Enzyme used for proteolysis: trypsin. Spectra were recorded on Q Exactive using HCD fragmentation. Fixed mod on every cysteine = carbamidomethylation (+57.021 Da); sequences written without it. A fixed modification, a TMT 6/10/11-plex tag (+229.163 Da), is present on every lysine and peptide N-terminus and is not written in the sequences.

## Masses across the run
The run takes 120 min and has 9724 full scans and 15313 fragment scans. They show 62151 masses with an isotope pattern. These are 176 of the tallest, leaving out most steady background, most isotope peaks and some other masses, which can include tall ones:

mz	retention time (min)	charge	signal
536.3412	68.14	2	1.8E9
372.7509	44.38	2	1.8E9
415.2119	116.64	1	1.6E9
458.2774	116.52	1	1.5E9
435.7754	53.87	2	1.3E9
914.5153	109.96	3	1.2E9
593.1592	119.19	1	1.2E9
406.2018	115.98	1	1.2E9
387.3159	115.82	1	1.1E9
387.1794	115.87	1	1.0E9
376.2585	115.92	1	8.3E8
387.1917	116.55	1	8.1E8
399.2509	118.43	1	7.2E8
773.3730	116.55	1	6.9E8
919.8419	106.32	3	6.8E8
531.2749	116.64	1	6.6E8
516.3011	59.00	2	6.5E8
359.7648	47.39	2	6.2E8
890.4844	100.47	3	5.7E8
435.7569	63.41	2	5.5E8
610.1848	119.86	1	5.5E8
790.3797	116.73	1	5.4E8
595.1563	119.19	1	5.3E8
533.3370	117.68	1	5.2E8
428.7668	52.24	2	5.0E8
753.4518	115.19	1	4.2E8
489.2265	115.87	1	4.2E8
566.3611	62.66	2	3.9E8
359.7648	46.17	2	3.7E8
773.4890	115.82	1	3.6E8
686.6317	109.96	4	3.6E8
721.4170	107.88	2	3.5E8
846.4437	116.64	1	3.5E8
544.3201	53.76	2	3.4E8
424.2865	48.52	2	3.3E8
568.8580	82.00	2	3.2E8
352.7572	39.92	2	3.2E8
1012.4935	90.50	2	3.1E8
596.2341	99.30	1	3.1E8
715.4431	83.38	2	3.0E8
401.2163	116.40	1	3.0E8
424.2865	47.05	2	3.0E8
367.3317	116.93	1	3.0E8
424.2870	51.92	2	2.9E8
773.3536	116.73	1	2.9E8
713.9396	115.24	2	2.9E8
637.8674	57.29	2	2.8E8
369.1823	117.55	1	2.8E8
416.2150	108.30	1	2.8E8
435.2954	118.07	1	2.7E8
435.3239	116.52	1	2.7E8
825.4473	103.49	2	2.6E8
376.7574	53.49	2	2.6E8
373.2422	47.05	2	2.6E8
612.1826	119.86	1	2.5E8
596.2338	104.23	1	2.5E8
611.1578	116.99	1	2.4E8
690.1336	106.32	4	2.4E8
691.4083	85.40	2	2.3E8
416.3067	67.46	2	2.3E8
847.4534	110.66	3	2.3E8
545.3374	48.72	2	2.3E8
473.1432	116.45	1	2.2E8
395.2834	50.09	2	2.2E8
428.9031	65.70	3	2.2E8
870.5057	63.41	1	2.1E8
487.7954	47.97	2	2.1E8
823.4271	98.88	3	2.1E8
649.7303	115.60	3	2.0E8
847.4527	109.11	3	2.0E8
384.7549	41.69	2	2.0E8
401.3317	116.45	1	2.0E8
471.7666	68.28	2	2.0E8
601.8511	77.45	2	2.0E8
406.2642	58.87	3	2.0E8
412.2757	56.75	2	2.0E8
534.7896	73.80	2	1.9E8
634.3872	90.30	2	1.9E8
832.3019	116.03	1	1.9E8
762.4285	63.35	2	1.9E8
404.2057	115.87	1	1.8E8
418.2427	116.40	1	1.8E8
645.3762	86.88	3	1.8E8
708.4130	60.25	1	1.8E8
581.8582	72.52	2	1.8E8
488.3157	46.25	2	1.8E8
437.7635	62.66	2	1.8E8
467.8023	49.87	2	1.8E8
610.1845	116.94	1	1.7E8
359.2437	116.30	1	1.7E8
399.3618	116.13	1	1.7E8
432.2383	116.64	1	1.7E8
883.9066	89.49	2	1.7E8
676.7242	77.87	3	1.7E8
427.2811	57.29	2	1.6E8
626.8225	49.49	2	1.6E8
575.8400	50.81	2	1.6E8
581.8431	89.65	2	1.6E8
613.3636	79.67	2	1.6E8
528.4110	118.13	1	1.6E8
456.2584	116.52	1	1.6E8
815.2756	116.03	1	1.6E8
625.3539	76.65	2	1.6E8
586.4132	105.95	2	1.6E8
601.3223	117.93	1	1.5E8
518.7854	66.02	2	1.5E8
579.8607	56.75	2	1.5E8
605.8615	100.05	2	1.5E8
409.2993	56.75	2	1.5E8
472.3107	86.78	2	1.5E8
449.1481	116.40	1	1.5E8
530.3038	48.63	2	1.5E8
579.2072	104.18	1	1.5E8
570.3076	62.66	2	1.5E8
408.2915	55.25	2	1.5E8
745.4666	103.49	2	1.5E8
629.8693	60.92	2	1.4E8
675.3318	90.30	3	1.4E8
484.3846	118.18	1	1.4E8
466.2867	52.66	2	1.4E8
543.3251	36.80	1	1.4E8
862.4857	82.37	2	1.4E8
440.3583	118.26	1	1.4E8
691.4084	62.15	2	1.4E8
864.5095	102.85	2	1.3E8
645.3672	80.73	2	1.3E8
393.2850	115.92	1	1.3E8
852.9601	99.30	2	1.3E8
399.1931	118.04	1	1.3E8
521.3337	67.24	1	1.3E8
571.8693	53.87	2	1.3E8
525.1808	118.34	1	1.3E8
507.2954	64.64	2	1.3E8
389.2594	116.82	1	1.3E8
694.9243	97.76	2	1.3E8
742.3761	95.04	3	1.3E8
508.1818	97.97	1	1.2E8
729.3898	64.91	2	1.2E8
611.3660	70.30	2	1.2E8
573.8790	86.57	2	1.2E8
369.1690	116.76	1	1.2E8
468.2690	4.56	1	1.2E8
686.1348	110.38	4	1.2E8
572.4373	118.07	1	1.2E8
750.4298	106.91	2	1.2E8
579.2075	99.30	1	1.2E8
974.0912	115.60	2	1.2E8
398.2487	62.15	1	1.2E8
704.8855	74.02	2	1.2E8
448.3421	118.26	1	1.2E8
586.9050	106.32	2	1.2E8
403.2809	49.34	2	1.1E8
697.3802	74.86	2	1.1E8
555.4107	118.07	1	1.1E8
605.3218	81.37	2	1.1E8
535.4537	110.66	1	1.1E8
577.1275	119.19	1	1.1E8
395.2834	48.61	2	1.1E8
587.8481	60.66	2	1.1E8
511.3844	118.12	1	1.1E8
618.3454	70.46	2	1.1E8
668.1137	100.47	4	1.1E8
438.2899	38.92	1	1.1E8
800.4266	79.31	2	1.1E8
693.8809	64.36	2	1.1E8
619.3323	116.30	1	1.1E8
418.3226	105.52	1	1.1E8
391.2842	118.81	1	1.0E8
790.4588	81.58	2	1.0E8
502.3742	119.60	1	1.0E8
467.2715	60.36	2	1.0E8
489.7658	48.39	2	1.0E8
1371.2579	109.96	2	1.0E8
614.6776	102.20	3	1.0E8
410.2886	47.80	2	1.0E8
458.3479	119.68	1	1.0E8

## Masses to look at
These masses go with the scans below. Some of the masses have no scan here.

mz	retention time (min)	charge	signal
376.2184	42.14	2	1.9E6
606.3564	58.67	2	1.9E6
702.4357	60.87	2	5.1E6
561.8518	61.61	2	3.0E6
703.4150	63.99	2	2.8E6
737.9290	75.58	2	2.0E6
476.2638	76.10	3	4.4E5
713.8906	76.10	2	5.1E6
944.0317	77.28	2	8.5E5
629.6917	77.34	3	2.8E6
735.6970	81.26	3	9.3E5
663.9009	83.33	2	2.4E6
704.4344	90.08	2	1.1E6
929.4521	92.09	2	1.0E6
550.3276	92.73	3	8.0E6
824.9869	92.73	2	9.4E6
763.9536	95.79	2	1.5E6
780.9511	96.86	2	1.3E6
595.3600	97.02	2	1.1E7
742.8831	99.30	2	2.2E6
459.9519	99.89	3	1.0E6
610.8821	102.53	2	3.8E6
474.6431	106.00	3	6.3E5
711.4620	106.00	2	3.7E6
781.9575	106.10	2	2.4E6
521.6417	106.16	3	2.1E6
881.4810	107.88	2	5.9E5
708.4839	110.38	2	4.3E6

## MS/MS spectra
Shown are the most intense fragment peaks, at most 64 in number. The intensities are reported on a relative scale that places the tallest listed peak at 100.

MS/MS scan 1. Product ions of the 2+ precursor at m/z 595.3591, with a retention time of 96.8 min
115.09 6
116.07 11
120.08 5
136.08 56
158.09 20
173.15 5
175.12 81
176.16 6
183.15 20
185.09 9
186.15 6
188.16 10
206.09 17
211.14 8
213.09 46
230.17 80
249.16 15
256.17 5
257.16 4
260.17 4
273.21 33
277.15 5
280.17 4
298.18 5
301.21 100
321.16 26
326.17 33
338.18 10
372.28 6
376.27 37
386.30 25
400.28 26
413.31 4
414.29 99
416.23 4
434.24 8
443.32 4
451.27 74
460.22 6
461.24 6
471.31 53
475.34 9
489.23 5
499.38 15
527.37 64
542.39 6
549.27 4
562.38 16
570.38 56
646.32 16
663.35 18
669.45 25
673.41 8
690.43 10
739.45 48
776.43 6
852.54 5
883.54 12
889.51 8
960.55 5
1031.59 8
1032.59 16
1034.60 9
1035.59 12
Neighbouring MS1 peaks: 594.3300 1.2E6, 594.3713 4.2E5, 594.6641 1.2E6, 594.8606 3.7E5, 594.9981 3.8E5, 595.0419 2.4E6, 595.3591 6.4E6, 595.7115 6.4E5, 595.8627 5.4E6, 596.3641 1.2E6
Putative IDs:
#1 ALIPDLYR (confidence 0.99)
Fragment annotation: 175.12 is y(1) | 338.18 is y(2) | 451.27 is y(3) | 663.35 is y(5) | 776.43 is y(6) | 889.51 is y(7) | 301.21 is b(1) | 414.29 is b(2) | 527.37 is b(3) | 739.45 is b(5) | 852.54 is b(6) | 158.09 is y(1)-NH3 | 321.16 is y(2)-NH3 | 434.24 is y(3)-NH3 | 549.27 is y(4)-NH3 | 646.32 is y(5)-NH3 | 273.21 is a(1) | 386.30 is a(2) | 499.38 is a(3) | 183.15 is int IP-CO | 185.09 is int PD-CO | 211.14 is int IP | 213.09 is int PD | 249.16 is int LY-CO | 277.15 is int LY | 326.17 is int IPD | 489.23 is int PDLY | 136.08 is imm Y | 230.17 is tag ion

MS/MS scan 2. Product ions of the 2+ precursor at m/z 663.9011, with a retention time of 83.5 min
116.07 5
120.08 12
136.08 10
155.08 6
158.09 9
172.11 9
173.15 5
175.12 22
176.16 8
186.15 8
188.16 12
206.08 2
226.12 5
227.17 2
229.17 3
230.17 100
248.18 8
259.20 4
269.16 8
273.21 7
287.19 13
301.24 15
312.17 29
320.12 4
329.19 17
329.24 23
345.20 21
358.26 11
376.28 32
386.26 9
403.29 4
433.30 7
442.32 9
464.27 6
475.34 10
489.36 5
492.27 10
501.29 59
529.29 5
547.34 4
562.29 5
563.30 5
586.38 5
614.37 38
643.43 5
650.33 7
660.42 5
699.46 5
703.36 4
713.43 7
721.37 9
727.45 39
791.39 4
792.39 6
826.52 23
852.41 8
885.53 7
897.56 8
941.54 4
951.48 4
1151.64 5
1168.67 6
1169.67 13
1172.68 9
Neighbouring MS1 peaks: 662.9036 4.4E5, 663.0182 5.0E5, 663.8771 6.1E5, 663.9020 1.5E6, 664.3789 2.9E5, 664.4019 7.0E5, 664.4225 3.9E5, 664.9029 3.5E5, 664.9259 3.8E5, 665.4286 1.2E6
Putative IDs:
#1 GVDILVATPGR (confidence 0.99)
Fragment annotation: 175.12 is y(1) | 329.19 is y(3) | 713.43 is y(7) | 941.54 is y(9) | 287.19 is b(1) | 386.26 is b(2) | 501.29 is b(3) | 614.37 is b(4) | 727.45 is b(5) | 826.52 is b(6) | 897.56 is b(7) | 158.09 is y(1)-NH3 | 312.17 is y(3)-NH3 | 259.20 is a(1) | 358.26 is a(2) | 586.38 is a(4) | 699.46 is a(5) | 230.17 is tag ion

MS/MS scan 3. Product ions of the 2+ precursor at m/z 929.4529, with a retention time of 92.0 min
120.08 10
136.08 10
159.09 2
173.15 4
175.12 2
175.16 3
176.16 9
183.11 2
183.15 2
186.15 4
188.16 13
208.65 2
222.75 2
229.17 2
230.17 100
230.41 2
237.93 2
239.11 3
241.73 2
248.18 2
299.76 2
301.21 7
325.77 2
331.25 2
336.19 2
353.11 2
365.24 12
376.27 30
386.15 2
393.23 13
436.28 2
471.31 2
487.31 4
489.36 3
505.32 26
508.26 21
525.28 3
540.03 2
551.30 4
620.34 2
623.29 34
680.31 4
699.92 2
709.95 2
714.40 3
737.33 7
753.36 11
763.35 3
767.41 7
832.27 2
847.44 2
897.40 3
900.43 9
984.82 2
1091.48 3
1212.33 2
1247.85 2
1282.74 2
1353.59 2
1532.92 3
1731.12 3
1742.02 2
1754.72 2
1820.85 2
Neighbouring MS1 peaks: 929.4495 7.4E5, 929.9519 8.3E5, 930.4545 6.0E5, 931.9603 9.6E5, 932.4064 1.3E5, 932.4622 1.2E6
Putative IDs:
#1 YDDGTFYFDEK (confidence 0.99)
Fragment annotation: 376.27 is y(1) | 505.32 is y(2) | 620.34 is y(3) | 767.41 is y(4) | 393.23 is b(1) | 508.26 is b(2) | 623.29 is b(3) | 680.31 is b(4) | 1091.48 is b(7) | 1353.59 is b(9) | 487.31 is y(2)-H2O | 763.35 is b(5)-H2O | 365.24 is a(1) | 120.08 is imm F | 136.08 is imm Y | 230.17 is tag ion

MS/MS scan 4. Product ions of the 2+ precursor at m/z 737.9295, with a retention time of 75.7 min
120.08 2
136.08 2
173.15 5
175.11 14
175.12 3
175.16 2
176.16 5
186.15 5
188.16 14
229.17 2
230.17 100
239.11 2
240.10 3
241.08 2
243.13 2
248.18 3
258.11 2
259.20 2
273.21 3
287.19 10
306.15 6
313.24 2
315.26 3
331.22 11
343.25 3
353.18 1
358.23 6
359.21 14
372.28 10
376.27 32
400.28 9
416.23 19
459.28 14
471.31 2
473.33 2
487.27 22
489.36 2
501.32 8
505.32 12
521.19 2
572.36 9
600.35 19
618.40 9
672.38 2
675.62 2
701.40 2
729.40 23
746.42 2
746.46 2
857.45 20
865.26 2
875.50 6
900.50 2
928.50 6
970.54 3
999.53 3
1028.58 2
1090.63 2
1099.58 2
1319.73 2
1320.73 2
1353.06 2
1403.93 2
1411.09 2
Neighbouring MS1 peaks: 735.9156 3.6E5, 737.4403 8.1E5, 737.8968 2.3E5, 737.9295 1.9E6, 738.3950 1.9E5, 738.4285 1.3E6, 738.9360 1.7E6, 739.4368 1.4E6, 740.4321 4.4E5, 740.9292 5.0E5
Putative IDs:
#1 EGAIEQLEK (confidence 0.99)
Fragment annotation: 376.27 is y(1) | 505.32 is y(2) | 618.40 is y(3) | 746.46 is y(4) | 875.50 is y(5) | 359.21 is b(1) | 416.23 is b(2) | 487.27 is b(3) | 600.35 is b(4) | 729.40 is b(5) | 857.45 is b(6) | 970.54 is b(7) | 1099.58 is b(8) | 331.22 is a(1) | 459.28 is a(3) | 572.36 is a(4) | 701.40 is a(5) | 240.10 is int EQ-H2O | 243.13 is int IE | 258.11 is int EQ | 230.17 is tag ion

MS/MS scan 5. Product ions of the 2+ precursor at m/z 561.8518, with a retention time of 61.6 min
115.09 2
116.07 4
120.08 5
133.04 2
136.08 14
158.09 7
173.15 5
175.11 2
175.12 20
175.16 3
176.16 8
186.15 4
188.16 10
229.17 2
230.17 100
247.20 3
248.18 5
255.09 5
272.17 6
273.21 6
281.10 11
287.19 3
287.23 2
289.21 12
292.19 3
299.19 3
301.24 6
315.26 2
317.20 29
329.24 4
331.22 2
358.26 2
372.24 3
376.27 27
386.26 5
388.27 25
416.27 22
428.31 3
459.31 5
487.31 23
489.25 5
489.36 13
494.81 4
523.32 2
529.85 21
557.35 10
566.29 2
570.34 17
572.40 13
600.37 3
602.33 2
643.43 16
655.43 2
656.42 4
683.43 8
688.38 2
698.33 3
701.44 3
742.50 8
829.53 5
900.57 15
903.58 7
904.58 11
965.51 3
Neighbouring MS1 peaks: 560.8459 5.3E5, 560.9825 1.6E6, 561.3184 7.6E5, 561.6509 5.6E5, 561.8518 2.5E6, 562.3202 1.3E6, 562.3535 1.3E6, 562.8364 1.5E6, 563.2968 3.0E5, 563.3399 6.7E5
Putative IDs: no reliable match

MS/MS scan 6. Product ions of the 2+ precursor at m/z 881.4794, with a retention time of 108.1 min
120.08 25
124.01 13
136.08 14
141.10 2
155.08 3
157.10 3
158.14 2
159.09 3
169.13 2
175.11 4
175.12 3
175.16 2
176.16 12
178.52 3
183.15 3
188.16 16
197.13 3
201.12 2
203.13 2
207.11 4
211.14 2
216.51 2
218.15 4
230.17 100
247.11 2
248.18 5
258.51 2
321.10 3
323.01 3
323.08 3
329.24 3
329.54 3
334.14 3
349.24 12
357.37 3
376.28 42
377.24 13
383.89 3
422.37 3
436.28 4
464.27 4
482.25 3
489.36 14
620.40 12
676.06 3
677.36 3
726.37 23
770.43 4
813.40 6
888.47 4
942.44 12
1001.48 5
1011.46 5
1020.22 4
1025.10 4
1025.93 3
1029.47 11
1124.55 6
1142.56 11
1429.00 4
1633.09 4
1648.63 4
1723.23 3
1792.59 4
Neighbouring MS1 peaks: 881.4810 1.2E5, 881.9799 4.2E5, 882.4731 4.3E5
Putative IDs:
#1 FSFDSESLMLK (confidence 0.99)
Fragment annotation: 376.28 is y(1) | 489.36 is y(2) | 620.40 is y(3) | 377.24 is b(1) | 464.27 is b(2) | 726.37 is b(4) | 813.40 is b(5) | 942.44 is b(6) | 1029.47 is b(7) | 1142.56 is b(8) | 1011.46 is b(7)-H2O | 1124.55 is b(8)-H2O | 349.24 is a(1) | 436.28 is a(2) | 1001.48 is a(7) | 201.12 is int SL | 120.08 is imm F | 230.17 is tag ion

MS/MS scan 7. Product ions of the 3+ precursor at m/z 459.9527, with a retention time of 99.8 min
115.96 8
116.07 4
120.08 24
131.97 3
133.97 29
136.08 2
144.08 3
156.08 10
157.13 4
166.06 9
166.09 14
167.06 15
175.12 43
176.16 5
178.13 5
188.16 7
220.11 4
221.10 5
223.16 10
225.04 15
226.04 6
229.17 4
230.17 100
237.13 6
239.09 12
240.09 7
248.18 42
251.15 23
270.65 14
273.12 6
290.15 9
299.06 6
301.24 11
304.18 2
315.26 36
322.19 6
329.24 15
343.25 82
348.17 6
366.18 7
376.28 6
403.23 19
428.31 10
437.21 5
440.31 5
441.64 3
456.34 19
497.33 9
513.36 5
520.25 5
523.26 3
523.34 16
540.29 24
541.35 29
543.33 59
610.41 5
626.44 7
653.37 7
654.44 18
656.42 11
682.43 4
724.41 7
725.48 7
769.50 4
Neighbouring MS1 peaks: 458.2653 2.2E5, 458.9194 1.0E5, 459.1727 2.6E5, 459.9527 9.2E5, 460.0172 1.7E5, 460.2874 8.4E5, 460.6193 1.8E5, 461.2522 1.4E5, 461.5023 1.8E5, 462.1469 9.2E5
Putative IDs:
#1 IPTLAIHLDR (confidence 0.99)
Fragment annotation: 175.12 is y(1) | 290.15 is y(2) | 403.23 is y(3) | 540.29 is y(4) | 270.65 is y(4)²⁺ | 653.37 is y(5) | 724.41 is y(6) | 343.25 is b(1) | 440.31 is b(2) | 541.35 is b(3) | 654.44 is b(4) | 725.48 is b(5) | 273.12 is y(2)-NH3 | 523.26 is y(4)-NH3 | 523.34 is b(3)-H2O | 315.26 is a(1) | 513.36 is a(3) | 626.44 is a(4) | 322.19 is int AIH | 366.18 is int HLD | 230.17 is tag ion

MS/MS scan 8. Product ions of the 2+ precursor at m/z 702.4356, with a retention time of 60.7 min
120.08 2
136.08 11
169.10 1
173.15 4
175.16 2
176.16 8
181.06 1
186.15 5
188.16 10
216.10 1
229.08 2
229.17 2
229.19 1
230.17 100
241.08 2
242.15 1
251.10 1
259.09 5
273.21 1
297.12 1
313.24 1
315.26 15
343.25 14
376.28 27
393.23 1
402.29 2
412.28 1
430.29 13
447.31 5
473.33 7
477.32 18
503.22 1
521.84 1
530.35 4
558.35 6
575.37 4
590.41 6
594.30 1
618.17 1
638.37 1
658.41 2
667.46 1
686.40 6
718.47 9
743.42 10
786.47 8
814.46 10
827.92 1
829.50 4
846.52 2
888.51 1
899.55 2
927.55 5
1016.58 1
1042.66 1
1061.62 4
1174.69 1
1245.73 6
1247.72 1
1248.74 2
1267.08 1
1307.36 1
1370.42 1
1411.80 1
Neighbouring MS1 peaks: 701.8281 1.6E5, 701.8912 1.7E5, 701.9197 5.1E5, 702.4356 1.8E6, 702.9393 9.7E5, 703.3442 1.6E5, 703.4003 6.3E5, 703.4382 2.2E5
Putative IDs:
#1 LSQQGAITK (confidence 0.99)
Fragment annotation: 376.28 is y(1) | 477.32 is y(2) | 590.41 is y(3) | 718.47 is y(5) | 846.52 is y(6) | 1061.62 is y(8) | 343.25 is b(1) | 430.29 is b(2) | 558.35 is b(3) | 686.40 is b(4) | 743.42 is b(5) | 814.46 is b(6) | 927.55 is b(7) | 829.50 is y(6)-NH3 | 412.28 is b(2)-H2O | 315.26 is a(1) | 402.29 is a(2) | 530.35 is a(3) | 658.41 is a(4) | 786.47 is a(6) | 899.55 is a(7) | 216.10 is int SQ | 242.15 is int GAI | 230.17 is tag ion

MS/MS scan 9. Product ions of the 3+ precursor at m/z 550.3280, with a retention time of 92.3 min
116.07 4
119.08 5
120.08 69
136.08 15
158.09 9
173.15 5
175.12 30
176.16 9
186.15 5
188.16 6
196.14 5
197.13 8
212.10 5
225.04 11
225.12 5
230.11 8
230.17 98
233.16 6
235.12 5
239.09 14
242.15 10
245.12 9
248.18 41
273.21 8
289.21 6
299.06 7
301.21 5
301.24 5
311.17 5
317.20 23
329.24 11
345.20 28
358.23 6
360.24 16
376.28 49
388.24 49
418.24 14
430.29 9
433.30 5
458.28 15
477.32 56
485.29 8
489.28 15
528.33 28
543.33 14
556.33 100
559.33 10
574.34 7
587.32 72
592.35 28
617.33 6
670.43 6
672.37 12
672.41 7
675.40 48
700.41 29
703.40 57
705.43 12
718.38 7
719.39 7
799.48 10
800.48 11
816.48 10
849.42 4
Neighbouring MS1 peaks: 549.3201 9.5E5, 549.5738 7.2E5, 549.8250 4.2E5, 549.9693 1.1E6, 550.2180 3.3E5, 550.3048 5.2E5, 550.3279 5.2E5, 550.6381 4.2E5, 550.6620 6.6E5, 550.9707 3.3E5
Putative IDs:
#1 SAPAFIQLDTK (confidence 0.99)
Fragment annotation: 376.28 is y(1) | 477.32 is y(2) | 592.35 is y(3) | 705.43 is y(4) | 317.20 is b(1) | 388.24 is b(2) | 485.29 is b(3) | 556.33 is b(4) | 703.40 is b(5) | 816.48 is b(6) | 574.34 is y(3)-H2O | 289.21 is a(1) | 360.24 is a(2) | 528.33 is a(4) | 675.40 is a(5) | 242.15 is int IQ | 120.08 is imm F | 230.17 is tag ion

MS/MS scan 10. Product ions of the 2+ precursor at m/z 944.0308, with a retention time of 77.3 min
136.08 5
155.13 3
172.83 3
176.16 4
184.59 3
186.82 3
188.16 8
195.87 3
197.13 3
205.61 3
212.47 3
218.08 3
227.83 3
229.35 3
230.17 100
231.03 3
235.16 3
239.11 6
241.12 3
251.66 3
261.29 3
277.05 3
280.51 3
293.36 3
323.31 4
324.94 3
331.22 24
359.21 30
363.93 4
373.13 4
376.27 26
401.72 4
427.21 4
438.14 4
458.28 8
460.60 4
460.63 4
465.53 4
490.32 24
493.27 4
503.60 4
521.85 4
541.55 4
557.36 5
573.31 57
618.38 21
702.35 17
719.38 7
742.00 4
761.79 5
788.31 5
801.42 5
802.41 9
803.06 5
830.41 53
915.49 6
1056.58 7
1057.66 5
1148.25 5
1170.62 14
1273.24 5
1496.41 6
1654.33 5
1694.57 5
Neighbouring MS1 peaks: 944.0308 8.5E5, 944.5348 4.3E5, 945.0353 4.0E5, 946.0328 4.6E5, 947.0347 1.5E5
Putative IDs:
#1 EVDEQILNVQNK (confidence 0.99)
Fragment annotation: 376.27 is y(1) | 490.32 is y(2) | 618.38 is y(3) | 1057.66 is y(7) | 359.21 is b(1) | 458.28 is b(2) | 573.31 is b(3) | 702.35 is b(4) | 830.41 is b(5) | 1056.58 is b(7) | 1170.62 is b(8) | 331.22 is a(1) | 802.41 is a(5) | 373.13 is int DEQ | 230.17 is tag ion

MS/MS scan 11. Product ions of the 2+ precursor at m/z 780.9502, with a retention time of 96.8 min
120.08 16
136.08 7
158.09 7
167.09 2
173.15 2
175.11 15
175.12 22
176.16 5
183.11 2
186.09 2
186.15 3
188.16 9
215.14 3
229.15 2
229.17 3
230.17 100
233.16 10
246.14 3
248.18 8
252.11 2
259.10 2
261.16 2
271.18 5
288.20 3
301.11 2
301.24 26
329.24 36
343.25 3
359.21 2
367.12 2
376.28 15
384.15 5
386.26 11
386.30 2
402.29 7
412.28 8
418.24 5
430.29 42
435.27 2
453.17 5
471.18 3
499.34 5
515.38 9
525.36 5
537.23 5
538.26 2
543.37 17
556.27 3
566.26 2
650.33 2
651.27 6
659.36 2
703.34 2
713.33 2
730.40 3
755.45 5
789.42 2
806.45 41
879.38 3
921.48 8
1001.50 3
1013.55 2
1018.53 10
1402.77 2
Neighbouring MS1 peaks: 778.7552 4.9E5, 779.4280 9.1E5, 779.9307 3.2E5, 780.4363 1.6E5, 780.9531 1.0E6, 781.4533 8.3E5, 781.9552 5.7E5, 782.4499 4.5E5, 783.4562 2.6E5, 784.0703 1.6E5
Putative IDs:
#1 VTIPN[Deamidated]GNSIFIR (confidence 0.99)
Fragment annotation: 175.12 is y(1) | 288.20 is y(2) | 435.27 is y(3) | 806.45 is y(7) | 921.48 is y(8) | 1018.53 is y(9) | 329.24 is b(1) | 430.29 is b(2) | 543.37 is b(3) | 755.45 is b(5) | 1013.55 is b(8) | 158.09 is y(1)-NH3 | 271.18 is y(2)-NH3 | 418.24 is y(3)-NH3 | 789.42 is y(7)-NH3 | 1001.50 is y(9)-NH3 | 412.28 is b(2)-H2O | 525.36 is b(3)-H2O | 301.24 is a(1) | 402.29 is a(2) | 515.38 is a(3) | 215.14 is int TI | 233.16 is int IF-CO | 259.10 is int GNS | 261.16 is int IF | 384.15 is int PN[Deamidated]GN | 471.18 is int PN[Deamidated]GNS | 120.08 is imm F | 230.17 is tag ion

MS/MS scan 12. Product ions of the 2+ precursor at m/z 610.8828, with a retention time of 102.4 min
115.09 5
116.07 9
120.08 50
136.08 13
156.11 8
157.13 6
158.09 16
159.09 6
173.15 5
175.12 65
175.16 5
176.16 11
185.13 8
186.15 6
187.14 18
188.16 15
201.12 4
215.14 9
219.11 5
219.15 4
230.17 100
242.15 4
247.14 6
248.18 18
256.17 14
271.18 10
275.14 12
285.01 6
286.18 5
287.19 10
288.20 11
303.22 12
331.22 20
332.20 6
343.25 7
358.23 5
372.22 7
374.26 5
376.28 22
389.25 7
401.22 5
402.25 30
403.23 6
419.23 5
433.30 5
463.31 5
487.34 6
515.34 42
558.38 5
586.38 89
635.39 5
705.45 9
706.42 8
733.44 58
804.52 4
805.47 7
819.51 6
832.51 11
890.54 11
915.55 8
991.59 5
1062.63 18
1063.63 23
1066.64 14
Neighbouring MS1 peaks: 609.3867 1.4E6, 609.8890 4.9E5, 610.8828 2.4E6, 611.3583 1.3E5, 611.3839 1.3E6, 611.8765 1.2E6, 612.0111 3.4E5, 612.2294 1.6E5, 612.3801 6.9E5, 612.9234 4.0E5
Putative IDs:
#1 TALAFVTLR (confidence 0.99)
Fragment annotation: 175.12 is y(1) | 288.20 is y(2) | 389.25 is y(3) | 635.39 is y(5) | 706.42 is y(6) | 819.51 is y(7) | 890.54 is y(8) | 331.22 is b(1) | 402.25 is b(2) | 515.34 is b(3) | 586.38 is b(4) | 733.44 is b(5) | 832.51 is b(6) | 158.09 is y(1)-NH3 | 271.18 is y(2)-NH3 | 372.22 is y(3)-NH3 | 915.55 is b(7)-H2O | 303.22 is a(1) | 374.26 is a(2) | 487.34 is a(3) | 558.38 is a(4) | 705.45 is a(5) | 804.52 is a(6) | 157.13 is int AL-CO | 185.13 is int AL | 187.14 is int TL-CO | 201.12 is int VT | 215.14 is int TL | 219.11 is int AF | 219.15 is int FV-CO | 247.14 is int FV | 256.17 is int ALA | 332.20 is int LAF | 403.23 is int ALAF | 419.23 is int AFVT | 120.08 is imm F | 230.17 is tag ion

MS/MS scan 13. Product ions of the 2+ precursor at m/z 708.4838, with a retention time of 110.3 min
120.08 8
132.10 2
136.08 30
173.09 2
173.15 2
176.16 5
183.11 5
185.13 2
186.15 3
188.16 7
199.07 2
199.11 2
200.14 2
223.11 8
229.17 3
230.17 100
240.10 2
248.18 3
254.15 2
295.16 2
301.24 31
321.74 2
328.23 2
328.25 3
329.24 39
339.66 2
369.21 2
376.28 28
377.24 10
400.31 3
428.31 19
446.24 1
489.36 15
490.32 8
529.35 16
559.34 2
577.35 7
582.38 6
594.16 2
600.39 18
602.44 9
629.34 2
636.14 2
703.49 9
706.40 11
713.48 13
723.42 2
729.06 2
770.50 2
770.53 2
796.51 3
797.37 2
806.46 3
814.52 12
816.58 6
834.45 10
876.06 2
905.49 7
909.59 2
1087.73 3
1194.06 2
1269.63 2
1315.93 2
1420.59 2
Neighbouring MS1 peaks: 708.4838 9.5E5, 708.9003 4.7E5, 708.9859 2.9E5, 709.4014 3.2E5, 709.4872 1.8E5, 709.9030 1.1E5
Putative IDs:
#1 VVTALTLLK (confidence 0.99)
Fragment annotation: 376.28 is y(1) | 489.36 is y(2) | 602.44 is y(3) | 703.49 is y(4) | 816.58 is y(5) | 1087.73 is y(8) | 329.24 is b(1) | 428.31 is b(2) | 529.35 is b(3) | 600.39 is b(4) | 713.48 is b(5) | 814.52 is b(6) | 582.38 is b(4)-H2O | 796.51 is b(6)-H2O | 909.59 is b(7)-H2O | 301.24 is a(1) | 400.31 is a(2) | 173.09 is int TA | 185.13 is int AL | 230.17 is tag ion

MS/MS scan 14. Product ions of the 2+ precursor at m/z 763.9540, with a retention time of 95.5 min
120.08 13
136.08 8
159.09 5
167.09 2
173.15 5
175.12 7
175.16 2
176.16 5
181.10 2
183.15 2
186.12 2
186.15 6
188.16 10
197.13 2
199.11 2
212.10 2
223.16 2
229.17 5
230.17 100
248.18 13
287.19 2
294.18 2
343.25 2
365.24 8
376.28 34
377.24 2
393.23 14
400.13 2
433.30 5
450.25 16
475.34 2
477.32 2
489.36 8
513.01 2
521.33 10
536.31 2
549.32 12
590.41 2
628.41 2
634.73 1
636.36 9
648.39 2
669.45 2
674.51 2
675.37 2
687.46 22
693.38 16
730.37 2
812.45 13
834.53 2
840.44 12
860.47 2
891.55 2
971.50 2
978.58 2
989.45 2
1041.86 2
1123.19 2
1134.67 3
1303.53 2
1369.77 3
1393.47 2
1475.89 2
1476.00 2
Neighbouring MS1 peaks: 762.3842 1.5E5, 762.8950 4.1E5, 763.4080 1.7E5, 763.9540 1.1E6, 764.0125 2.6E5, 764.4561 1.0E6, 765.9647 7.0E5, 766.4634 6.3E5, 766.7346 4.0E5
Putative IDs:
#1 YGVSGFPTLK (confidence 0.99)
Fragment annotation: 376.28 is y(1) | 489.36 is y(2) | 590.41 is y(3) | 687.46 is y(4) | 834.53 is y(5) | 891.55 is y(6) | 978.58 is y(7) | 1134.67 is y(9) | 393.23 is b(1) | 450.25 is b(2) | 549.32 is b(3) | 636.36 is b(4) | 693.38 is b(5) | 840.44 is b(6) | 669.45 is y(4)-H2O | 675.37 is b(5)-H2O | 365.24 is a(1) | 521.33 is a(3) | 812.45 is a(6) | 181.10 is int PT-H2O | 199.11 is int PT | 120.08 is imm F | 136.08 is imm Y | 230.17 is tag ion

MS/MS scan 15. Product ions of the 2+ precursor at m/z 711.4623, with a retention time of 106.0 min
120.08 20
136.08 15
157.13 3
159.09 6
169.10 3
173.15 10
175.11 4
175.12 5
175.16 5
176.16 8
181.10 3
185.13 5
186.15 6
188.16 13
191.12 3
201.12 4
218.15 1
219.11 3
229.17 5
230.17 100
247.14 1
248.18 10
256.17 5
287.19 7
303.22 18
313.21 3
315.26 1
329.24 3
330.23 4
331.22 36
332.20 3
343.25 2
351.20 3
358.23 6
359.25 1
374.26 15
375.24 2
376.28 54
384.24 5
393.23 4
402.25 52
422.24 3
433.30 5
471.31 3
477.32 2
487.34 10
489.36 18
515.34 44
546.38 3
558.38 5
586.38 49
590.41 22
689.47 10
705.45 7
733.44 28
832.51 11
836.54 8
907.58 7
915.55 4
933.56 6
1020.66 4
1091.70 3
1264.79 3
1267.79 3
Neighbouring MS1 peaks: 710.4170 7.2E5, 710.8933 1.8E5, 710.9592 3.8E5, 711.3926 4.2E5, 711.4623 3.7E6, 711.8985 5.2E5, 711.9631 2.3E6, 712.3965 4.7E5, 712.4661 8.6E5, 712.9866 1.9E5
Putative IDs:
#1 TALAFVTLK (confidence 0.99)
Fragment annotation: 376.28 is y(1) | 489.36 is y(2) | 590.41 is y(3) | 689.47 is y(4) | 836.54 is y(5) | 907.58 is y(6) | 1020.66 is y(7) | 1091.70 is y(8) | 331.22 is b(1) | 402.25 is b(2) | 515.34 is b(3) | 586.38 is b(4) | 733.44 is b(5) | 832.51 is b(6) | 933.56 is b(7) | 359.25 is y(1)-NH3 | 384.24 is b(2)-H2O | 915.55 is b(7)-H2O | 303.22 is a(1) | 374.26 is a(2) | 487.34 is a(3) | 558.38 is a(4) | 705.45 is a(5) | 157.13 is int AL-CO | 185.13 is int AL | 191.12 is int AF-CO | 201.12 is int VT | 219.11 is int AF | 247.14 is int FV | 256.17 is int ALA | 332.20 is int LAF | 120.08 is imm F | 230.17 is tag ion

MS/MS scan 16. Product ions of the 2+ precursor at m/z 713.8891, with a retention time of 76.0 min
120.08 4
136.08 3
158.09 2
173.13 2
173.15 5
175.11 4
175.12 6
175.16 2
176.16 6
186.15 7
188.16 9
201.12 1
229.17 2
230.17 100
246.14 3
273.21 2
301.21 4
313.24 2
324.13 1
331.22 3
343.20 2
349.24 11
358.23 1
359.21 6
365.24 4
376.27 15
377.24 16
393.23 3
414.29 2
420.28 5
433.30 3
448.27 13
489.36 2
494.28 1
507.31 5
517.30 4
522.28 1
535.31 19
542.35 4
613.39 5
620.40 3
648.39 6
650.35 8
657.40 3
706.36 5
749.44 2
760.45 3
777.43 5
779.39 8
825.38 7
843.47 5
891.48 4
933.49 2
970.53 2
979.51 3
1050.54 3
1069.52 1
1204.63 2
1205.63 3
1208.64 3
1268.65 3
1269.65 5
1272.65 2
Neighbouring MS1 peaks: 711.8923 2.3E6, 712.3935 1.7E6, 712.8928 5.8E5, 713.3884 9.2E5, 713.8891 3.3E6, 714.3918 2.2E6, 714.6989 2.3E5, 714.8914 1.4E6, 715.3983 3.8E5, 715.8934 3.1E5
Putative IDs:
#1 FASIENCK (confidence 0.99)
Fragment annotation: 376.27 is y(1) | 650.35 is y(3) | 779.39 is y(4) | 979.51 is y(6) | 1050.54 is y(7) | 377.24 is b(1) | 448.27 is b(2) | 535.31 is b(3) | 648.39 is b(4) | 777.43 is b(5) | 891.48 is b(6) | 517.30 is b(3)-H2O | 349.24 is a(1) | 420.28 is a(2) | 507.31 is a(3) | 620.40 is a(4) | 749.44 is a(5) | 120.08 is imm F | 230.17 is tag ion

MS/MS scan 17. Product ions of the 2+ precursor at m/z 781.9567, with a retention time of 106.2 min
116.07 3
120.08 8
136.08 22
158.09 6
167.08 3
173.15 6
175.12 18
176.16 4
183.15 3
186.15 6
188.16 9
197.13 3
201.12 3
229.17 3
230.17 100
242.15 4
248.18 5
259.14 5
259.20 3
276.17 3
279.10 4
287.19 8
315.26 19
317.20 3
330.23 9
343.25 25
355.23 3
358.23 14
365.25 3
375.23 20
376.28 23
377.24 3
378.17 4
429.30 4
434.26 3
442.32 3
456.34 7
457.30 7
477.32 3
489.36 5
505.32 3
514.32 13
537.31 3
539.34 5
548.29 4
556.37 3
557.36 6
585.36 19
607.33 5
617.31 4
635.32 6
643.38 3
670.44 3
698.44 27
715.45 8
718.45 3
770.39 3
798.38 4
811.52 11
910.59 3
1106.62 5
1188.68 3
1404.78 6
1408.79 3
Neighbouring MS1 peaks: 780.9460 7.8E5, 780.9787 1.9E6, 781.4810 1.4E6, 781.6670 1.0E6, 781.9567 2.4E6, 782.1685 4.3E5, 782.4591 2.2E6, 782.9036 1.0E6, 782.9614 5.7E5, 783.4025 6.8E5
Putative IDs:
#1 GAVGALLVYDVTR (confidence 0.85)
#2 GAVGALLVYDISR (confidence 0.15)
Fragment annotation for the leading candidate: 175.12 is y(1) | 276.17 is y(2) | 375.23 is y(3) | 1106.62 is y(10) | 287.19 is b(1) | 358.23 is b(2) | 457.30 is b(3) | 514.32 is b(4) | 585.36 is b(5) | 698.44 is b(6) | 811.52 is b(7) | 910.59 is b(8) | 1188.68 is b(10) | 158.09 is y(1)-NH3 | 259.14 is y(2)-NH3 | 635.32 is y(5)-H2O | 259.20 is a(1) | 330.23 is a(2) | 429.30 is a(3) | 557.36 is a(5) | 670.44 is a(6) | 242.15 is int GAL | 355.23 is int GALL | 378.17 is int VYD | 136.08 is imm Y | 230.17 is tag ion

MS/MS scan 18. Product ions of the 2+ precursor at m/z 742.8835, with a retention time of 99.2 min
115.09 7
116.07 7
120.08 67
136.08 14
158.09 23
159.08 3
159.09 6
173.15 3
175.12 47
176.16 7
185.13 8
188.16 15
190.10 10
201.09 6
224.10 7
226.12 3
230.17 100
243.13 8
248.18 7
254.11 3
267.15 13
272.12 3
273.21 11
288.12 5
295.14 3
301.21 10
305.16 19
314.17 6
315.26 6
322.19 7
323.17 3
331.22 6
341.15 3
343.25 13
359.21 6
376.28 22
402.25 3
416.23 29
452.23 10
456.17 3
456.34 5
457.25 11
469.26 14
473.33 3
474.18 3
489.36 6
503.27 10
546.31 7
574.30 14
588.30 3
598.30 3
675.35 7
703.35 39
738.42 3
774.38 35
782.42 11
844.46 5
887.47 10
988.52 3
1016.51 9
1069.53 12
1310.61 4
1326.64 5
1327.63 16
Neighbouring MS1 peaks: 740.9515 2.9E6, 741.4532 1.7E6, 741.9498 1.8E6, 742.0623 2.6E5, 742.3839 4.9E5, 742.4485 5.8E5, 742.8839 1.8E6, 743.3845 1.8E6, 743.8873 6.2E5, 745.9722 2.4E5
Putative IDs:
#1 ADSAEALEFFR (confidence 0.99)
Fragment annotation: 175.12 is y(1) | 322.19 is y(2) | 469.26 is y(3) | 598.30 is y(4) | 782.42 is y(6) | 1069.53 is y(9) | 301.21 is b(1) | 416.23 is b(2) | 503.27 is b(3) | 574.30 is b(4) | 703.35 is b(5) | 774.38 is b(6) | 887.47 is b(7) | 1016.51 is b(8) | 158.09 is y(1)-NH3 | 305.16 is y(2)-NH3 | 452.23 is y(3)-NH3 | 273.21 is a(1) | 546.31 is a(4) | 675.35 is a(5) | 988.52 is a(8) | 159.08 is int SA | 185.13 is int AL | 201.09 is int AE | 243.13 is int LE | 254.11 is int AEA-H2O | 267.15 is int FF-CO | 272.12 is int AEA | 288.12 is int SAE | 295.14 is int FF | 314.17 is int EAL | 120.08 is imm F | 230.17 is tag ion

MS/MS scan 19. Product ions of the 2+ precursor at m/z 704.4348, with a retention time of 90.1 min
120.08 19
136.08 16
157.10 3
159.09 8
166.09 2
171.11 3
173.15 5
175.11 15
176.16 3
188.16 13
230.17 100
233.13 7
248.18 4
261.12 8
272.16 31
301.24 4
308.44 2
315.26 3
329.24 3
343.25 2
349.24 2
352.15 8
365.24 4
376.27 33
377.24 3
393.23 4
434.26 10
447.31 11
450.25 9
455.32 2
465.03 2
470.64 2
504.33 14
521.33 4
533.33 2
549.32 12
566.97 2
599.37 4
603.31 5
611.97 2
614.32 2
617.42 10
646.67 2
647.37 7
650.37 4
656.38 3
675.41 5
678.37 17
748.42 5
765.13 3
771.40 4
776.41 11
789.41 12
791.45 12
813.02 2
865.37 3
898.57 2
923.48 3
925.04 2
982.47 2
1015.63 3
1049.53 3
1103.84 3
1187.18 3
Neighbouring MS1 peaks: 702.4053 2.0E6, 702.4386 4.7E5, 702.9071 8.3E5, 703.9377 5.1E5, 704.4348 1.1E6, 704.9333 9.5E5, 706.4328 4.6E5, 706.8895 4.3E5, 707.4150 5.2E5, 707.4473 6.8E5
Putative IDs:
#1 YGVELIGAK (confidence 0.99)
Fragment annotation: 376.27 is y(1) | 447.31 is y(2) | 504.33 is y(3) | 617.42 is y(4) | 1015.63 is y(8) | 393.23 is b(1) | 450.25 is b(2) | 549.32 is b(3) | 678.37 is b(4) | 791.45 is b(5) | 365.24 is a(1) | 521.33 is a(3) | 650.37 is a(4) | 136.08 is imm Y | 230.17 is tag ion

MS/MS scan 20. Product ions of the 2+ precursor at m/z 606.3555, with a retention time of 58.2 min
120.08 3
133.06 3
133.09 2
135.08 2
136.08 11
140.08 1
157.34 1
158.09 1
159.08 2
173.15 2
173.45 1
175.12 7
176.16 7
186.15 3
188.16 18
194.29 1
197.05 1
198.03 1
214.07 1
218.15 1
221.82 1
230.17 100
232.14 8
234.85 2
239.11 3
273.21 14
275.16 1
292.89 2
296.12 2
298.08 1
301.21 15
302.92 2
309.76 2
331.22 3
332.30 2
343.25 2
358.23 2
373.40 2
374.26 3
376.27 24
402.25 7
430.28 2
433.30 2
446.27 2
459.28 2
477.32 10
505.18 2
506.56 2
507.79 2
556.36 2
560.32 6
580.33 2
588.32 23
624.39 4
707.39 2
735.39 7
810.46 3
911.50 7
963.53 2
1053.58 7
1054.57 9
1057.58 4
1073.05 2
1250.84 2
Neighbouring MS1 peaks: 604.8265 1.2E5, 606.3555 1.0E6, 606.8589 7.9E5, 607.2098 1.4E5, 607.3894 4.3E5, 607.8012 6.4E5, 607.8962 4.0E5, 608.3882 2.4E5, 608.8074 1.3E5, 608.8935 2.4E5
Putative IDs:
#1 ATGEFTK (confidence 0.95)
Fragment annotation: 376.27 is y(1) | 477.32 is y(2) | 624.39 is y(3) | 810.46 is y(5) | 911.50 is y(6) | 301.21 is b(1) | 402.25 is b(2) | 459.28 is b(3) | 588.32 is b(4) | 735.39 is b(5) | 273.21 is a(1) | 374.26 is a(2) | 560.32 is a(4) | 707.39 is a(5) | 120.08 is imm F | 230.17 is tag ion

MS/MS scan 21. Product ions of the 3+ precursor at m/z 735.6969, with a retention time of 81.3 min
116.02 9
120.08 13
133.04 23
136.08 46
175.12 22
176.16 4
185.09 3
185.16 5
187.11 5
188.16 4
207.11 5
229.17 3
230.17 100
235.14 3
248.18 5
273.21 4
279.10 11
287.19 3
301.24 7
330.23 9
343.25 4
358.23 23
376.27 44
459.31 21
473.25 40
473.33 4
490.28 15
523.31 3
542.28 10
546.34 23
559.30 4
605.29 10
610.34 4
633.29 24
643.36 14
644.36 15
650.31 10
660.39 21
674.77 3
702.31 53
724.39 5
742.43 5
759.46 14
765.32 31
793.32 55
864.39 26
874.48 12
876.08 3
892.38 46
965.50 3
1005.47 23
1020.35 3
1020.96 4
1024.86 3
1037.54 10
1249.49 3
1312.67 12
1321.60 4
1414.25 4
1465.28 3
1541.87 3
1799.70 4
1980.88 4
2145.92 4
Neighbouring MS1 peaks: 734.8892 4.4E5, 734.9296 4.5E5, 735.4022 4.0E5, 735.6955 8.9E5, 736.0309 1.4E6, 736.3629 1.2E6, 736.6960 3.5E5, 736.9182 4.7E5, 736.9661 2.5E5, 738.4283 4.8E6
Putative IDs:
#1 GADCCVLVYDVNSM[Oxidation]K (confidence 0.98)
Fragment annotation: 376.27 is y(1) | 523.31 is y(2) | 610.34 is y(3) | 724.39 is y(4) | 287.19 is b(1) | 358.23 is b(2) | 473.25 is b(3) | 633.29 is b(4) | 793.32 is b(5) | 892.38 is b(6) | 1005.47 is b(7) | 459.31 is y(2)-CH4SO | 546.34 is y(3)-CH4SO | 660.39 is y(4)-CH4SO | 759.46 is y(5)-CH4SO | 874.48 is y(6)-CH4SO | 1037.54 is y(7)-CH4SO | 330.23 is a(2) | 605.29 is a(4) | 765.32 is a(5) | 864.39 is a(6) | 133.04 is imm C(cam) | 136.08 is imm Y | 230.17 is tag ion

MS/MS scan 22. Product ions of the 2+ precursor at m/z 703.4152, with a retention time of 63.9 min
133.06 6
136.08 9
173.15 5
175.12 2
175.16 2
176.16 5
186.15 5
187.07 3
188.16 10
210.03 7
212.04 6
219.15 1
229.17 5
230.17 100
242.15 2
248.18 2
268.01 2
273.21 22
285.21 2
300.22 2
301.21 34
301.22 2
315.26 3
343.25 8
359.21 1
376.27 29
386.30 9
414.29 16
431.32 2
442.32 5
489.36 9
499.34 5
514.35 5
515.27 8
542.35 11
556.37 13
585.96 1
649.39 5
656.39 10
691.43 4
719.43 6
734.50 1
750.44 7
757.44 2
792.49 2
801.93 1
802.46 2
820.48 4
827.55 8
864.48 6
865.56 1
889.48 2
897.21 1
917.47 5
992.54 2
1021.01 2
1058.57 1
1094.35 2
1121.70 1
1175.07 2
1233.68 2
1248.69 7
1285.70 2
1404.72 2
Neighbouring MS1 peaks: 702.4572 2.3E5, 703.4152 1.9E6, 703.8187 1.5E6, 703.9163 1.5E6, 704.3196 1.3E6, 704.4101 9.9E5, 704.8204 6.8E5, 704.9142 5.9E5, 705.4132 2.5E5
Putative IDs:
#1 ALQNTCLK (confidence 0.99)
Fragment annotation: 376.27 is y(1) | 489.36 is y(2) | 649.39 is y(3) | 750.44 is y(4) | 864.48 is y(5) | 992.54 is y(6) | 301.21 is b(1) | 414.29 is b(2) | 542.35 is b(3) | 656.39 is b(4) | 757.44 is b(5) | 917.47 is b(6) | 273.21 is a(1) | 386.30 is a(2) | 514.35 is a(3) | 889.48 is a(6) | 230.17 is tag ion

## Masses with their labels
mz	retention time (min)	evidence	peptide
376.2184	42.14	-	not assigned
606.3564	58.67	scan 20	ATGEFTK
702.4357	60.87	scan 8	LSQQGAITK
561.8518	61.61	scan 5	not assigned
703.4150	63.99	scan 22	ALQNTCLK
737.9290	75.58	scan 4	EGAIEQLEK
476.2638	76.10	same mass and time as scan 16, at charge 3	FASIENCK
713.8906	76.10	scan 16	FASIENCK
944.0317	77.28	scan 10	EVDEQILNVQNK
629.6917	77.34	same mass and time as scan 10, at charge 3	EVDEQILNVQNK
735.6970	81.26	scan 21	GADCCVLVYDVNSM[Oxidation]K
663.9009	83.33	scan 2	GVDILVATPGR
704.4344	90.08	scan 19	YGVELIGAK
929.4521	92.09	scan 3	YDDGTFYFDEK
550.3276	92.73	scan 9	SAPAFIQLDTK
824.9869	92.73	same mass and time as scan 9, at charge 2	SAPAFIQLDTK
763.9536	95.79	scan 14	YGVSGFPTLK
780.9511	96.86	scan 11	VTIPN[Deamidated]GNSIFIR
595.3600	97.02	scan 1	ALIPDLYR
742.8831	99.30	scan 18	ADSAEALEFFR
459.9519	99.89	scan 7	IPTLAIHLDR
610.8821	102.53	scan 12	TALAFVTLR
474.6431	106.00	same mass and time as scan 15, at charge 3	TALAFVTLK
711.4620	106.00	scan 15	TALAFVTLK
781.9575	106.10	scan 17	GAVGALLVYDVTR
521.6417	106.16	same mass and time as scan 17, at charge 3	GAVGALLVYDVTR
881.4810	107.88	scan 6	FSFDSESLMLK
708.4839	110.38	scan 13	VVTALTLLK